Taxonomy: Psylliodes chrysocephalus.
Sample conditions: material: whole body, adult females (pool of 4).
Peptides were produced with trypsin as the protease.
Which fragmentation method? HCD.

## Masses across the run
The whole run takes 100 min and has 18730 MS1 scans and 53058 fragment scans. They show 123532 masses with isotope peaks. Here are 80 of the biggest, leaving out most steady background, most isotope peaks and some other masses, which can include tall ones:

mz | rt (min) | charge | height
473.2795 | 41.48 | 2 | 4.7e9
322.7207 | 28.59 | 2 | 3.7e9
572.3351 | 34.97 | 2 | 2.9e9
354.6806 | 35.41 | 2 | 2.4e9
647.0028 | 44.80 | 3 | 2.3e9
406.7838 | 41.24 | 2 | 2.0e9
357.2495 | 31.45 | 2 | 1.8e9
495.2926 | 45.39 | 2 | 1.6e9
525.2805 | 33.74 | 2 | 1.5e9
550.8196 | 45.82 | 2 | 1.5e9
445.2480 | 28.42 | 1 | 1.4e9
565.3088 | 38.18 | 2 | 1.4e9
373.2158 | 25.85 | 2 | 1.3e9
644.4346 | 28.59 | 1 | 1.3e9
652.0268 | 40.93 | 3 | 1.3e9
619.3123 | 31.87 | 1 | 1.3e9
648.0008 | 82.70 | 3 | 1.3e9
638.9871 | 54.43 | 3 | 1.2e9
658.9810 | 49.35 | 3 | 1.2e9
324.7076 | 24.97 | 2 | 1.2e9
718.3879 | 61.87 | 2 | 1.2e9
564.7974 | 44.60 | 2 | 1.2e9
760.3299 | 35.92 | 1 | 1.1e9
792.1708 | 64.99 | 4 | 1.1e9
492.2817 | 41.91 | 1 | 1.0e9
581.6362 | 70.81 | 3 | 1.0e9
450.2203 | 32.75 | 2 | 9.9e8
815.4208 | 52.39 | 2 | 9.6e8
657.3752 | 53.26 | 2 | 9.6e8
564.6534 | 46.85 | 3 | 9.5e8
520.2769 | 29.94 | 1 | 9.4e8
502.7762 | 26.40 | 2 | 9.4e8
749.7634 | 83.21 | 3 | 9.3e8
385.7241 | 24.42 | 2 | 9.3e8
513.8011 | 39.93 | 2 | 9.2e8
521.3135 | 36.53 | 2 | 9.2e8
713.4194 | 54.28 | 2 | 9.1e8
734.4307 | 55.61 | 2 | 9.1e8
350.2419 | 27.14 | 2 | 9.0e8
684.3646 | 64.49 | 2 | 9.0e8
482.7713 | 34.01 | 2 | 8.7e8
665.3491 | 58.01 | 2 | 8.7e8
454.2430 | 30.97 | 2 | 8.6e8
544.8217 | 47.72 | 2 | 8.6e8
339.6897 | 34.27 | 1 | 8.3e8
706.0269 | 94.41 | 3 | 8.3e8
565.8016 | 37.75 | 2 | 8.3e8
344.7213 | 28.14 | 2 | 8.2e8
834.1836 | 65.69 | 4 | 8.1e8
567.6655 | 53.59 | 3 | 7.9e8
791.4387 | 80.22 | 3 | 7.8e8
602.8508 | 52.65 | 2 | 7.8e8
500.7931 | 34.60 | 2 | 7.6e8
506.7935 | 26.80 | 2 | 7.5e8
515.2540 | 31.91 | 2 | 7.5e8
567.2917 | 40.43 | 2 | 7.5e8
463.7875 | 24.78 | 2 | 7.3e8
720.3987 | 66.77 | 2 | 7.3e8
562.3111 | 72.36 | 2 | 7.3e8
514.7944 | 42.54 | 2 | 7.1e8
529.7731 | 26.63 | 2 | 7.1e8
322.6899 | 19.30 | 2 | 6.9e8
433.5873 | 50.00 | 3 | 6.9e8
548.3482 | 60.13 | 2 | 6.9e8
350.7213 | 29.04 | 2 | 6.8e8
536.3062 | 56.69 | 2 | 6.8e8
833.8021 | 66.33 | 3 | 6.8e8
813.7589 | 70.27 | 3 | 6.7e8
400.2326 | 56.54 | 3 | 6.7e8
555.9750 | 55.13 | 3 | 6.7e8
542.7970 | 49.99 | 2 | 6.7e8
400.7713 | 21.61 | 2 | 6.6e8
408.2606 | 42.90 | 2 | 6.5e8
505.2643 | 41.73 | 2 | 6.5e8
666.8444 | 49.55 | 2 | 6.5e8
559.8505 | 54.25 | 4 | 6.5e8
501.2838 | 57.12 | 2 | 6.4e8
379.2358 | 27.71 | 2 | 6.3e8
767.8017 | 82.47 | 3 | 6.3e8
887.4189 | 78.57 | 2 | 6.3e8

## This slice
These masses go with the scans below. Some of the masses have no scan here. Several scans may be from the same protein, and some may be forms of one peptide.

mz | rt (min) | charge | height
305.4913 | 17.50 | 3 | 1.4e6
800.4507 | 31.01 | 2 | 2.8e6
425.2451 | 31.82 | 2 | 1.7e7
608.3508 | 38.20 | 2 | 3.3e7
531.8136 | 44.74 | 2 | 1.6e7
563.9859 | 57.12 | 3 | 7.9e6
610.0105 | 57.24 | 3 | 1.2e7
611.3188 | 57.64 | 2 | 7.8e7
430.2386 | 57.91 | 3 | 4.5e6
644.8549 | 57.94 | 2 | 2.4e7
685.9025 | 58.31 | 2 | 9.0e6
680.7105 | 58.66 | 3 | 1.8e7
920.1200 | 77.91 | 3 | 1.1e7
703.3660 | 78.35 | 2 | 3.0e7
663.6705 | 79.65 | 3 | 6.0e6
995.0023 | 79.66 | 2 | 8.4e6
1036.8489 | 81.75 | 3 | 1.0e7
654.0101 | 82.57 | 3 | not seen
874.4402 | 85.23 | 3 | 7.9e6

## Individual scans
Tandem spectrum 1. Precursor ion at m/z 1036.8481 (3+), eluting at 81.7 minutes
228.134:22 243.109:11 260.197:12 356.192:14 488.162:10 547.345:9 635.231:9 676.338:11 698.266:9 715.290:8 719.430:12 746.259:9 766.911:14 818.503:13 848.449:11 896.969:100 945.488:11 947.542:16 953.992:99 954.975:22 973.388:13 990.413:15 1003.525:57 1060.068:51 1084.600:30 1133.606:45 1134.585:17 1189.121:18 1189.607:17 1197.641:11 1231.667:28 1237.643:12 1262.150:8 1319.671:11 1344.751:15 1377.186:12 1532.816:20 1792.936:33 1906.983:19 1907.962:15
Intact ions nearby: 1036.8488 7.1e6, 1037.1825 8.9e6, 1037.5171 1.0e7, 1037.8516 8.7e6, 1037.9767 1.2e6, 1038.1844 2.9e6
Assignments: 228.134 (b2); 243.109 (internal-NQ); 260.197 (y2); 356.192 (b3); 488.162 (internal-QDDE); 547.345 (y5); 698.266 (b6-NH3); 715.290 (b6); 719.430 (y7); 766.911 (y14 2+); 818.503 (y8); 848.449 (y15 2+); 896.969 (y16 2+); 947.542 (y9); 953.992 (y17 2+); 973.388 (b8-NH3); 990.413 (b8); 1003.525 (y18 2+); 1060.068 (y19 2+); 1084.600 (y10); 1133.606 (y20 2+); 1189.121 (y21-NH3 2+); 1197.641 (y21 2+); 1231.667 (y11); 1262.150 (y22 2+); 1319.671 (y23 2+); 1344.751 (y12); 1377.186 (y24 2+); 1532.816 (y14); 1792.936 (y16); 1906.983 (y17)
Candidate: LNQDDEQFLVNPYGMLFHEVTASSLIK (99%)

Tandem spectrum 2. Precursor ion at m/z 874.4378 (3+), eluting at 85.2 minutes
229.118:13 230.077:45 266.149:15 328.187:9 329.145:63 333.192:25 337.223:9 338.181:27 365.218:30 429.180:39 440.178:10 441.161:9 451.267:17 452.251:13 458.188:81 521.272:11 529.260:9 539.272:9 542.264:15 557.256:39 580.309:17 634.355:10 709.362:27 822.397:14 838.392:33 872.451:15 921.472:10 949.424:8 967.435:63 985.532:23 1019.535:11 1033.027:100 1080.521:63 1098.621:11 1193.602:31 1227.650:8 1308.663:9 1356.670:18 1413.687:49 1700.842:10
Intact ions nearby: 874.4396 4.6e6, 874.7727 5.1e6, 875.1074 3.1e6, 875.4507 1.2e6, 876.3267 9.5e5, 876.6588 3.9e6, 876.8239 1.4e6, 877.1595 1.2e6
Assignments: 229.118 (internal-VE); 230.077 (b2); 266.149 (internal-PPA); 328.187 (internal-VEV); 329.145 (b3); 338.181 (y2); 365.218 (internal-VPPA); 440.178 (b4-H2O); 441.161 (b4-NH3); 451.267 (y3); 452.251 (internal-PPAVS); 458.188 (b4); 529.260 (a5); 557.256 (b5); 580.309 (y4); 822.397 (b8); 838.392 (y6); 921.472 (b9); 949.424 (y7-H2O); 967.435 (y7); 1033.027 (y18 2+); 1080.521 (y8); 1193.602 (y9); 1356.670 (y10); 1413.687 (y11); 1700.842 (y14)
Candidate: NDVEVPPAVSSLGYLLEEEELYR (99%)

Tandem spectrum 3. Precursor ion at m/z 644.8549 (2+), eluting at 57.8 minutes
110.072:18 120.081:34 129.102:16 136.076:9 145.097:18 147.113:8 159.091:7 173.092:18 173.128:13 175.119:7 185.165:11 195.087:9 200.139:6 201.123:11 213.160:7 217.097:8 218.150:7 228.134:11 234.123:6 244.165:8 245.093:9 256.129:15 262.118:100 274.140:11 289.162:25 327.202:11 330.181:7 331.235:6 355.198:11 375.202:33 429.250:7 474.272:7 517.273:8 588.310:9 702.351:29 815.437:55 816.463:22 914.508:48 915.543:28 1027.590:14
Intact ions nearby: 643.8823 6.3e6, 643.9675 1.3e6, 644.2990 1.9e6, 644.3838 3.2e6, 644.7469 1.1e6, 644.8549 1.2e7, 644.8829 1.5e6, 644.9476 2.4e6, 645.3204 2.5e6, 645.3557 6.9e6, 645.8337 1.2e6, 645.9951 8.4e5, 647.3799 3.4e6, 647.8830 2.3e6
Assignments: 120.081 (imm(F)); 175.119 (y1); 185.165 (internal-IV-CO); 200.139 (internal-NI-CO); 213.160 (internal-IV); 228.134 (internal-NI); 234.123 (a2); 245.093 (b2-NH3); 262.118 (b2); 289.162 (y2); 327.202 (internal-NIV); 375.202 (b3); 474.272 (b4); 517.273 (y4); 588.310 (y5); 702.351 (y6); 815.437 (y7); 914.508 (y8); 1027.590 (y9)
Candidate: FNIVLNALDNR (99%)

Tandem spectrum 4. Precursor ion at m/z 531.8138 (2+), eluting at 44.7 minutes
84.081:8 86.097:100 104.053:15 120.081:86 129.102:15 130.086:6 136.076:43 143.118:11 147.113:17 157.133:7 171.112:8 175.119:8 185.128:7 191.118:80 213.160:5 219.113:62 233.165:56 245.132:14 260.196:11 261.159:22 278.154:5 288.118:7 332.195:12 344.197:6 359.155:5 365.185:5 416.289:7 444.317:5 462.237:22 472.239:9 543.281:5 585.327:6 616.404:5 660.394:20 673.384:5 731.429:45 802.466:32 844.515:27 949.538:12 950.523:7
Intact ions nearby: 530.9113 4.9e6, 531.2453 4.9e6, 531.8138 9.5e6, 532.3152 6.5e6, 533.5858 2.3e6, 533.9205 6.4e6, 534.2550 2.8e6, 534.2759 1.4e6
Assignments: 84.081 (imm(K-NH3)); 86.097 (imm(L/I)); 120.081 (imm(F)); 129.102 (y1-H2O); 130.086 (y1-NH3); 147.113 (y1); 191.118 (internal-FA-CO); 213.160 (internal-VL); 219.113 (internal-FA); 233.165 (a2); 260.196 (y2); 261.159 (b2); 288.118 (internal-ADT); 332.195 (b3); 416.289 (y4); 616.404 (y6); 731.429 (y7); 802.466 (y8); 949.538 (y9)
Candidate: IFADTVGVLK (99%)

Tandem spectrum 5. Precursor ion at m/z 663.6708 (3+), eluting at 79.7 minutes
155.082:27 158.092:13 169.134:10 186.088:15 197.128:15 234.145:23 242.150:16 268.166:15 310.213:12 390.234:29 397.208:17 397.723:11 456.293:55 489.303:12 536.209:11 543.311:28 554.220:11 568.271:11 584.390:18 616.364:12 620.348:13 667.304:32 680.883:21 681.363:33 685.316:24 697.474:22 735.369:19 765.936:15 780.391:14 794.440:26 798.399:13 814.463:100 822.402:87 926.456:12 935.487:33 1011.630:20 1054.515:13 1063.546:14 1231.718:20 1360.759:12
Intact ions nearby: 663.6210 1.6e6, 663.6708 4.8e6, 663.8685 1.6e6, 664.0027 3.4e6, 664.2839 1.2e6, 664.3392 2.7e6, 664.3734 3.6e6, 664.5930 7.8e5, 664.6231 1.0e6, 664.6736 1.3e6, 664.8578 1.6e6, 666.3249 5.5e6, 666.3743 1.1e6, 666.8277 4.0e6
Assignments: 234.145 (y2); 390.234 (y4); 489.303 (y5); 554.220 (b7-H2O); 620.348 (y6); 667.304 (b8-H2O); 685.316 (b8); 735.369 (y7); 780.391 (b9-H2O); 798.399 (b9); 822.402 (y8); 926.456 (b10); 935.487 (y9); 1054.515 (b11); 1063.546 (y10)
Candidate: EGSGPSGLLQQISDMVGVSK (99%)

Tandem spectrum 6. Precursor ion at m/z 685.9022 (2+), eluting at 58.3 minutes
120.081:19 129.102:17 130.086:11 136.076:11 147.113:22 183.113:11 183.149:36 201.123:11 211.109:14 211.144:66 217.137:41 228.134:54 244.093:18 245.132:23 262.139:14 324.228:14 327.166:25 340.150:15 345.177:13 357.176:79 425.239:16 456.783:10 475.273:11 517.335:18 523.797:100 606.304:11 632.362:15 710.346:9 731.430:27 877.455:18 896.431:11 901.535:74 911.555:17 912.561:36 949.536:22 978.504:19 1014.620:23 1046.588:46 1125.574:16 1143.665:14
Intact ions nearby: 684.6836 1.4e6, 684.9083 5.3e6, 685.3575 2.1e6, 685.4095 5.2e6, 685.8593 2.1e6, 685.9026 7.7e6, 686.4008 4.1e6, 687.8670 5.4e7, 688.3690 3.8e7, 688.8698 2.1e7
Assignments: 129.102 (y1-H2O); 130.086 (y1-NH3); 147.113 (y1); 211.109 (b2-NH3); 228.134 (b2); 340.150 (b3-NH3); 357.176 (b3); 517.335 (y5); 632.362 (y6); 731.430 (y7); 901.535 (y9); 1014.620 (y10); 1143.665 (y11)
Candidate: LNEIGIVDGSILK (90%)

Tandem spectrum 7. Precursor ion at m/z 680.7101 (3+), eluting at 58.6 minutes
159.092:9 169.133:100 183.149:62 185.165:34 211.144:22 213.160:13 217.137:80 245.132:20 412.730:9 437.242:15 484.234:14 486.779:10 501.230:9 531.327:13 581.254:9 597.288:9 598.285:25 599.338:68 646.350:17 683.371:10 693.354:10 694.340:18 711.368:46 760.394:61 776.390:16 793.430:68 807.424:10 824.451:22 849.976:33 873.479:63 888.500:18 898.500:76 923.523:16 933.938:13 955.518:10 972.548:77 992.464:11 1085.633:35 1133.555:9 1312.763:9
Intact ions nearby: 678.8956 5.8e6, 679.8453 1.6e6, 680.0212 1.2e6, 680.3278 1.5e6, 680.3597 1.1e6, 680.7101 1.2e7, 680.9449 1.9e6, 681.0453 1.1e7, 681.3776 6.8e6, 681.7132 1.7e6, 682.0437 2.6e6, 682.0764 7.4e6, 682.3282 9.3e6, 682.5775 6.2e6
Assignments: 183.149 (internal-PL-CO); 185.165 (internal-IV-CO); 211.144 (internal-PL); 213.160 (internal-IV); 217.137 (a2); 245.132 (b2); 437.242 (y7 2+); 486.779 (y8 2+); 531.327 (y4); 598.285 (internal-PLGTDN); 599.338 (y16 3+); 646.350 (y5); 760.394 (y6); 793.430 (y14 2+); 849.976 (y15 2+); 873.479 (y7); 898.500 (y16 2+); 955.518 (y8-NH3); 972.548 (y8); 1085.633 (y9); 1312.763 (y11)
Candidate: LMPLGTDNLIVINDEVRK (99%)

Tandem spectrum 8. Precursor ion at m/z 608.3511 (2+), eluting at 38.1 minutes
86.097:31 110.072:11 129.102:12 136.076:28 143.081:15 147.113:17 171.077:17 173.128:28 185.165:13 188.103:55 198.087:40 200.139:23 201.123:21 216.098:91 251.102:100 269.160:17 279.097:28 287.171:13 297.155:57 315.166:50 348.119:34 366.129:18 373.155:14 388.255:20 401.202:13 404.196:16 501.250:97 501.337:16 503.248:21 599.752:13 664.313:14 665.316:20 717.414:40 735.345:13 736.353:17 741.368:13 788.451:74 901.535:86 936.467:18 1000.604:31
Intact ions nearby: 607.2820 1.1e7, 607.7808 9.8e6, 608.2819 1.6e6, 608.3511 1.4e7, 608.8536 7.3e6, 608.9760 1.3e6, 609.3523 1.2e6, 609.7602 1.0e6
Assignments: 86.097 (imm(L/I)); 129.102 (y1-H2O); 147.113 (y1); 173.128 (internal-TV-CO); 188.103 (a2); 198.087 (b2-H2O); 201.123 (internal-TV); 216.098 (b2); 287.171 (a3); 297.155 (b3-H2O); 315.166 (b3); 388.255 (y3); 401.202 (internal-LASE); 501.337 (y4); 717.414 (y6); 788.451 (y7); 901.535 (y8); 1000.604 (y9)
Candidate: NTVLASEIQLK (99%)
Further peaks fit a co-eluting peptide: DYSLAYPPC[Carbamidomethyl]K (2+), giving 279.097 (b2); 366.129 (b3); 404.196 (y3); 501.250 (y4); 664.313 (y5); 735.345 (y6)

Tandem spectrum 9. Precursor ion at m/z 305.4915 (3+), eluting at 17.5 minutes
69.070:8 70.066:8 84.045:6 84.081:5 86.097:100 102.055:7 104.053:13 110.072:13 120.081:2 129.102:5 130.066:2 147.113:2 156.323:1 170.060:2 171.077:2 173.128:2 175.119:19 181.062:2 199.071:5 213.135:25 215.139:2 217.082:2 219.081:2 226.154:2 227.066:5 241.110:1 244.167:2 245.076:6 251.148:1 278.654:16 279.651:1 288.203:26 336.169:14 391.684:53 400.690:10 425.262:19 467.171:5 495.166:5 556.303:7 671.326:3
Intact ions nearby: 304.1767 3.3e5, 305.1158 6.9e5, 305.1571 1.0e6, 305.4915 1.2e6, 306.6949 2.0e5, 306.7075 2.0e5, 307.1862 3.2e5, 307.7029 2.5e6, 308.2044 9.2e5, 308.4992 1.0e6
Assignments: 84.045 (imm(E-H2O)); 86.097 (imm(L/I)); 102.055 (imm(E)); 104.053 (imm(M)); 110.072 (imm(H)); 175.119 (y1); 213.135 (y3 2+); 215.139 (a2); 217.082 (internal-ED-CO); 227.066 (internal-ED-H2O); 245.076 (internal-ED); 251.148 (internal-HI); 278.654 (y4 2+); 288.203 (y2); 336.169 (y5 2+); 391.684 (y6-H2O 2+); 400.690 (y6 2+); 425.262 (y3); 556.303 (y4); 671.326 (y5)
Candidate: IEDMHIR selected as M+1 (99%)

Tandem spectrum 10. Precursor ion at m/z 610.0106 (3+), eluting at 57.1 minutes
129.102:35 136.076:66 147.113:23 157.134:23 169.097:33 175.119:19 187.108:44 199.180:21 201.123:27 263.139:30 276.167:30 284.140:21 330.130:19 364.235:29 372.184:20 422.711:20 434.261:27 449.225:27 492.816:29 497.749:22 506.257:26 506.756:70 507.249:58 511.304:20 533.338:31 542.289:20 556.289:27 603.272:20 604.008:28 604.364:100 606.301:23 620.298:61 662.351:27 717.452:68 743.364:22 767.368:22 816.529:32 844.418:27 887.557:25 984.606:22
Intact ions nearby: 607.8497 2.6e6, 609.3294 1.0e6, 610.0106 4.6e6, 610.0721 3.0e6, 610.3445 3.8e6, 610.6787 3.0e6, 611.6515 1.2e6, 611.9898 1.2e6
Assignments: 129.102 (y1-H2O); 147.113 (y1); 169.097 (internal-PA); 187.108 (internal-VS); 201.123 (internal-SL); 364.235 (internal-IIH); 372.184 (b6 2+); 422.711 (b7 2+); 434.261 (y4); 492.816 (y10 2+); 497.749 (b9-H2O 2+); 506.756 (b9 2+); 533.338 (y5); 556.289 (b10 2+); 604.008 (parent-H2O 3+); 604.364 (y6); 606.301 (b5); 717.452 (y7); 743.364 (b6); 816.529 (y8); 844.418 (b7); 887.557 (y9); 984.606 (y10)
Candidate: C[Pyro-carbamidomethyl]IIHVHTPAVIAVSSLK (70%); another sequence or form (30%)

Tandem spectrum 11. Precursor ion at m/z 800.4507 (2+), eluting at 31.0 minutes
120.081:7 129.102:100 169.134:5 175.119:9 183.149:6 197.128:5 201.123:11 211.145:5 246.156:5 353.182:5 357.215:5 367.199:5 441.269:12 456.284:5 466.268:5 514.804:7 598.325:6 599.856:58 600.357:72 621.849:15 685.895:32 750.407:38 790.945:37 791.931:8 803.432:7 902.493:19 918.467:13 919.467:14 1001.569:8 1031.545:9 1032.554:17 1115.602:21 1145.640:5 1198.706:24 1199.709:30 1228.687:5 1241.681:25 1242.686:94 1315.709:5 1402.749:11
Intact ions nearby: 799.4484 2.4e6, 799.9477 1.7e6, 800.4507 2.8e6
Assignments: 120.081 (imm(F)); 129.102 (y1-H2O); 201.123 (a2); 353.182 (b4-H2O); 466.268 (b5-H2O); 685.895 (y13 2+); 790.945 (parent-H2O 2+); 1115.602 (y10); 1228.687 (y11); 1241.681 (b12); 1242.686 (b12 M+1)
Candidate: IDAALQFVPKGTNPK selected as M+1 (60%); PVSSRPMTNRGKLR selected as M+1 (15%); another sequence or form (25%)
The fragments do not clearly separate these candidates.

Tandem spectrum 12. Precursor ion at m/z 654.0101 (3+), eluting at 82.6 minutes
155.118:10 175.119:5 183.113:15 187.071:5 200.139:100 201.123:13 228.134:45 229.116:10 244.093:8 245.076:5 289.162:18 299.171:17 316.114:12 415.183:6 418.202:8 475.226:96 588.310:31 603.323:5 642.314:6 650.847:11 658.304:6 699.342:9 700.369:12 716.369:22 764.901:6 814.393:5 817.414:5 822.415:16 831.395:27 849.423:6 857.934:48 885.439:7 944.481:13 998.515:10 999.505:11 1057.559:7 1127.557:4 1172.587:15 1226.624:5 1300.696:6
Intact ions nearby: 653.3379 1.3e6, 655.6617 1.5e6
Assignments: 175.119 (y1); 201.123 (a2); 229.116 (b2); 289.162 (y2); 603.323 (y5); 699.342 (b6); 817.414 (y7)
Candidate: DIEIIDLDTIDVSNLNR selected as M+2 (85%); another sequence or form (15%)

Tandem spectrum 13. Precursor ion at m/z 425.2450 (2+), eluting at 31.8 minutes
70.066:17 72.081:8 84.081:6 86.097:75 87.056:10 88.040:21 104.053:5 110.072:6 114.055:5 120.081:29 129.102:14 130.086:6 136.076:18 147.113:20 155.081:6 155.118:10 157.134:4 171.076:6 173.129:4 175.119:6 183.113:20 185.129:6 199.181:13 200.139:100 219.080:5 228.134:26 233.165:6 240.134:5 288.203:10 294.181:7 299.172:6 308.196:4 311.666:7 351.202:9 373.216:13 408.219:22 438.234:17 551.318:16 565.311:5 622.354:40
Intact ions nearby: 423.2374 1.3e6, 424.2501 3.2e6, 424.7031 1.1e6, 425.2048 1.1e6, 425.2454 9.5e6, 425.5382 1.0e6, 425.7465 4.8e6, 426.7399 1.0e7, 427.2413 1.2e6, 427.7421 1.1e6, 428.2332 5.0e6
Assignments: 84.081 (imm(K-NH3)); 86.097 (imm(L/I)); 87.056 (a1); 120.081 (imm(F)); 129.102 (y1-H2O); 130.086 (y1-NH3); 147.113 (y1); 157.134 (internal-LA-CO); 185.129 (internal-LA); 200.139 (a2); 228.134 (b2); 294.181 (y2); 299.172 (b3); 351.202 (y3); 438.234 (y4); 551.318 (y5); 622.354 (y6)
Candidate: NLALSGFK (99%)

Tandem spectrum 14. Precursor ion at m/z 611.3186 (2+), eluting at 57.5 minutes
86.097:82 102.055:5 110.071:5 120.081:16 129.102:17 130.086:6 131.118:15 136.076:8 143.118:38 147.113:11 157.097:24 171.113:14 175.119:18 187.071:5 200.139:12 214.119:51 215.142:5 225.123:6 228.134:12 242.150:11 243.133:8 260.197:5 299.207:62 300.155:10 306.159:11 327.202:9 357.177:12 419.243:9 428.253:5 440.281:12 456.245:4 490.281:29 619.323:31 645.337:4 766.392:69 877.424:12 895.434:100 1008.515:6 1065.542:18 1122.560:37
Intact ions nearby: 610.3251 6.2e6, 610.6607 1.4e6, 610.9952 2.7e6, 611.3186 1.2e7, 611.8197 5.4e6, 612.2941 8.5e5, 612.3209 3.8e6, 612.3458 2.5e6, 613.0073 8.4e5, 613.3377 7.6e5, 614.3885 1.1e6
Assignments: 86.097 (imm(L/I)); 102.055 (imm(E)); 120.081 (imm(F)); 129.102 (a2); 143.118 (internal-GI-CO); 157.097 (b2); 171.113 (internal-GI); 175.119 (y1); 214.119 (b3); 225.123 (internal-IE-H2O); 228.134 (internal-GGI); 243.133 (internal-IE); 299.207 (a4); 300.155 (internal-GIE); 306.159 (y2); 327.202 (b4); 357.177 (internal-GGIE); 419.243 (y3); 428.253 (a5); 456.245 (b5); 490.281 (y4); 619.323 (y5); 766.392 (y6); 877.424 (y7-H2O); 895.434 (y7); 1008.515 (y8); 1065.542 (y9); 1122.560 (y10)
Candidate: VGGIEFEALMR (99%)

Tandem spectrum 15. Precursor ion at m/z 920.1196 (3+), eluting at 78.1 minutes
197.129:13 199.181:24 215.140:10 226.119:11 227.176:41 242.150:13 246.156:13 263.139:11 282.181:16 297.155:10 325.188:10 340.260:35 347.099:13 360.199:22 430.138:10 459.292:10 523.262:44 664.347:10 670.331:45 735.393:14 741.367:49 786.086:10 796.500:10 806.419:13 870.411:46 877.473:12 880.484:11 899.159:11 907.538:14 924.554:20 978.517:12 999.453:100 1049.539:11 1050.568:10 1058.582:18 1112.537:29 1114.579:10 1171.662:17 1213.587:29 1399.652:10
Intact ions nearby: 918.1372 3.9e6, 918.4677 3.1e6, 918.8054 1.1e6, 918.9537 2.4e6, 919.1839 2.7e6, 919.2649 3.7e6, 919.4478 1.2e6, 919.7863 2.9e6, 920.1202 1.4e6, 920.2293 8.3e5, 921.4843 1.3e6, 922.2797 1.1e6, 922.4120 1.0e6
Assignments: 197.129 (internal-LT-H2O); 199.181 (a2); 215.140 (internal-LT); 227.176 (b2); 242.150 (internal-GAL); 246.156 (y2); 340.260 (b3); 360.199 (y3); 523.262 (y4); 670.331 (y5); 741.367 (y6); 796.500 (b7); 870.411 (y7); 924.554 (b9); 999.453 (y8); 1112.537 (y9); 1213.587 (y10); 1399.652 (y12)
Candidate: ILLLTNQGALC[Carbamidomethyl]C[Carbamidomethyl]GETIEEAFYNAR selected as M+2 (99%)

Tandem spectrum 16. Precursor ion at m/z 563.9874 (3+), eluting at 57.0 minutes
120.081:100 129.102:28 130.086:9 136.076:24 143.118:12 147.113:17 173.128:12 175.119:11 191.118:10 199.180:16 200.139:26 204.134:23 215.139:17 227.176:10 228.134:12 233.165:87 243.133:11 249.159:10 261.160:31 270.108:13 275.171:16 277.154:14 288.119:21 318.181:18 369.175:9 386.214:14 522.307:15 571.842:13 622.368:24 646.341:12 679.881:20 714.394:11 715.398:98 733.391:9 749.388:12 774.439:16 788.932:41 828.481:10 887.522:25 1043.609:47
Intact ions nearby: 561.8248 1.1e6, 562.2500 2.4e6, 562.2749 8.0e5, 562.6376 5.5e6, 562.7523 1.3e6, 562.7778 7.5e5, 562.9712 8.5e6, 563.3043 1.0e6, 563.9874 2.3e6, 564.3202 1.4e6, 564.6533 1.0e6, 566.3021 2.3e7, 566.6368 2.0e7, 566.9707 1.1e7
Relative to scan 4, the neutral mass is about 627.33 Da heavier. The peaks in common include scan 4's b2 and y1. Moved by the same mass: scan 4's y2 to 887.522 (y8 here), y4 to 1043.609 (y10 here).
Assignments: 120.081 (imm(F)); 129.102 (y1-H2O); 130.086 (y1-NH3); 147.113 (y1); 204.134 (y2); 215.139 (internal-EL-CO); 233.165 (a2); 243.133 (internal-EL); 261.160 (b2); 270.108 (internal-ADT-H2O); 275.171 (y3); 288.119 (internal-ADT); 522.307 (y10 2+); 571.842 (y11 2+); 622.368 (y12 2+); 646.341 (y6); 679.881 (y13 2+); 715.398 (y14 2+); 774.439 (y7); 788.932 (y15 2+); 887.522 (y8); 1043.609 (y10)
Candidate: IFADTVGVLKEELAGK (99%)

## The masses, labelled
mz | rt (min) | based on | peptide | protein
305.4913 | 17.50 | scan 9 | IEDMHIR selected as M+1 | Class II aldolase/adducin N-terminal domain-containing protein (A0A9P0G636)
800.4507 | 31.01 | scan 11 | IDAALQFVPKGTNPK selected as M+1 (uncertain) | Class II aldolase/adducin N-terminal domain-containing protein (A0A9P0G636), if the peptide is right
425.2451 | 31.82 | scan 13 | NLALSGFK | SUMO-activating enzyme subunit (A0A9P0GBM9)
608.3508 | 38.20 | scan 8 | NTVLASEIQLK | Class II aldolase/adducin N-terminal domain-containing protein (A0A9P0G636)
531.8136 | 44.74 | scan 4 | IFADTVGVLK | SUMO-activating enzyme subunit (A0A9P0GBM9)
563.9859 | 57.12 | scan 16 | IFADTVGVLKEELAGK | SUMO-activating enzyme subunit (A0A9P0GBM9)
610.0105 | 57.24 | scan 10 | C[Pyro-carbamidomethyl]IIHVHTPAVIAVSSLK (uncertain) | Class II aldolase/adducin N-terminal domain-containing protein (A0A9P0G636), if the peptide is right
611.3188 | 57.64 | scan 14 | VGGIEFEALMR | Class II aldolase/adducin N-terminal domain-containing protein (A0A9P0G636)
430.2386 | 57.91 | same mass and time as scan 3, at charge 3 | FNIVLNALDNR | SUMO-activating enzyme subunit (A0A9P0GBM9)
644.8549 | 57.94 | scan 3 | FNIVLNALDNR | SUMO-activating enzyme subunit (A0A9P0GBM9)
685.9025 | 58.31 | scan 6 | LNEIGIVDGSILK | SUMO-activating enzyme subunit (A0A9P0GBM9)
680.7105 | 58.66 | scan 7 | LMPLGTDNLIVINDEVRK | Class II aldolase/adducin N-terminal domain-containing protein (A0A9P0G636)
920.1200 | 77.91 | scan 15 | ILLLTNQGALC[Carbamidomethyl]C[Carbamidomethyl]GETIEEAFYNAR selected as M+2 | Class II aldolase/adducin N-terminal domain-containing protein (A0A9P0G636)
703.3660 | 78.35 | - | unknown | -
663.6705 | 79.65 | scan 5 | EGSGPSGLLQQISDMVGVSK | Class II aldolase/adducin N-terminal domain-containing protein (A0A9P0G636)
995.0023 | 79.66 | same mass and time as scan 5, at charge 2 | EGSGPSGLLQQISDMVGVSK | Class II aldolase/adducin N-terminal domain-containing protein (A0A9P0G636)
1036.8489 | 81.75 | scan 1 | LNQDDEQFLVNPYGMLFHEVTASSLIK | Class II aldolase/adducin N-terminal domain-containing protein (A0A9P0G636)
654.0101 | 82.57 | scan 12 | DIEIIDLDTIDVSNLNR selected as M+2 | SUMO-activating enzyme subunit (A0A9P0GBM9)
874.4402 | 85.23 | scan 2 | NDVEVPPAVSSLGYLLEEEELYR | Class II aldolase/adducin N-terminal domain-containing protein (A0A9P0G636)

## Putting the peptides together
- Scans 1, 2, 5, 7, 8, 9, 14 and 15: 8 peptides of Class II aldolase/adducin N-terminal domain-containing protein (PSYICH_LOCUS2914, A0A9P0G636). These scans cover residues 67-86, 147-173, 270-322, 354-364, 391-413 and 611-617 of its 1289 residues. Scans 10 and 11 may belong here too.
- Scans 3, 4, 6, 12, 13 and 16: 6 peptides of SUMO-activating enzyme subunit (PSYICH_LOCUS6009, A0A9P0GBM9). These scans cover residues 29-53, 103-113, 306-321 and 488-500 of its 599 residues.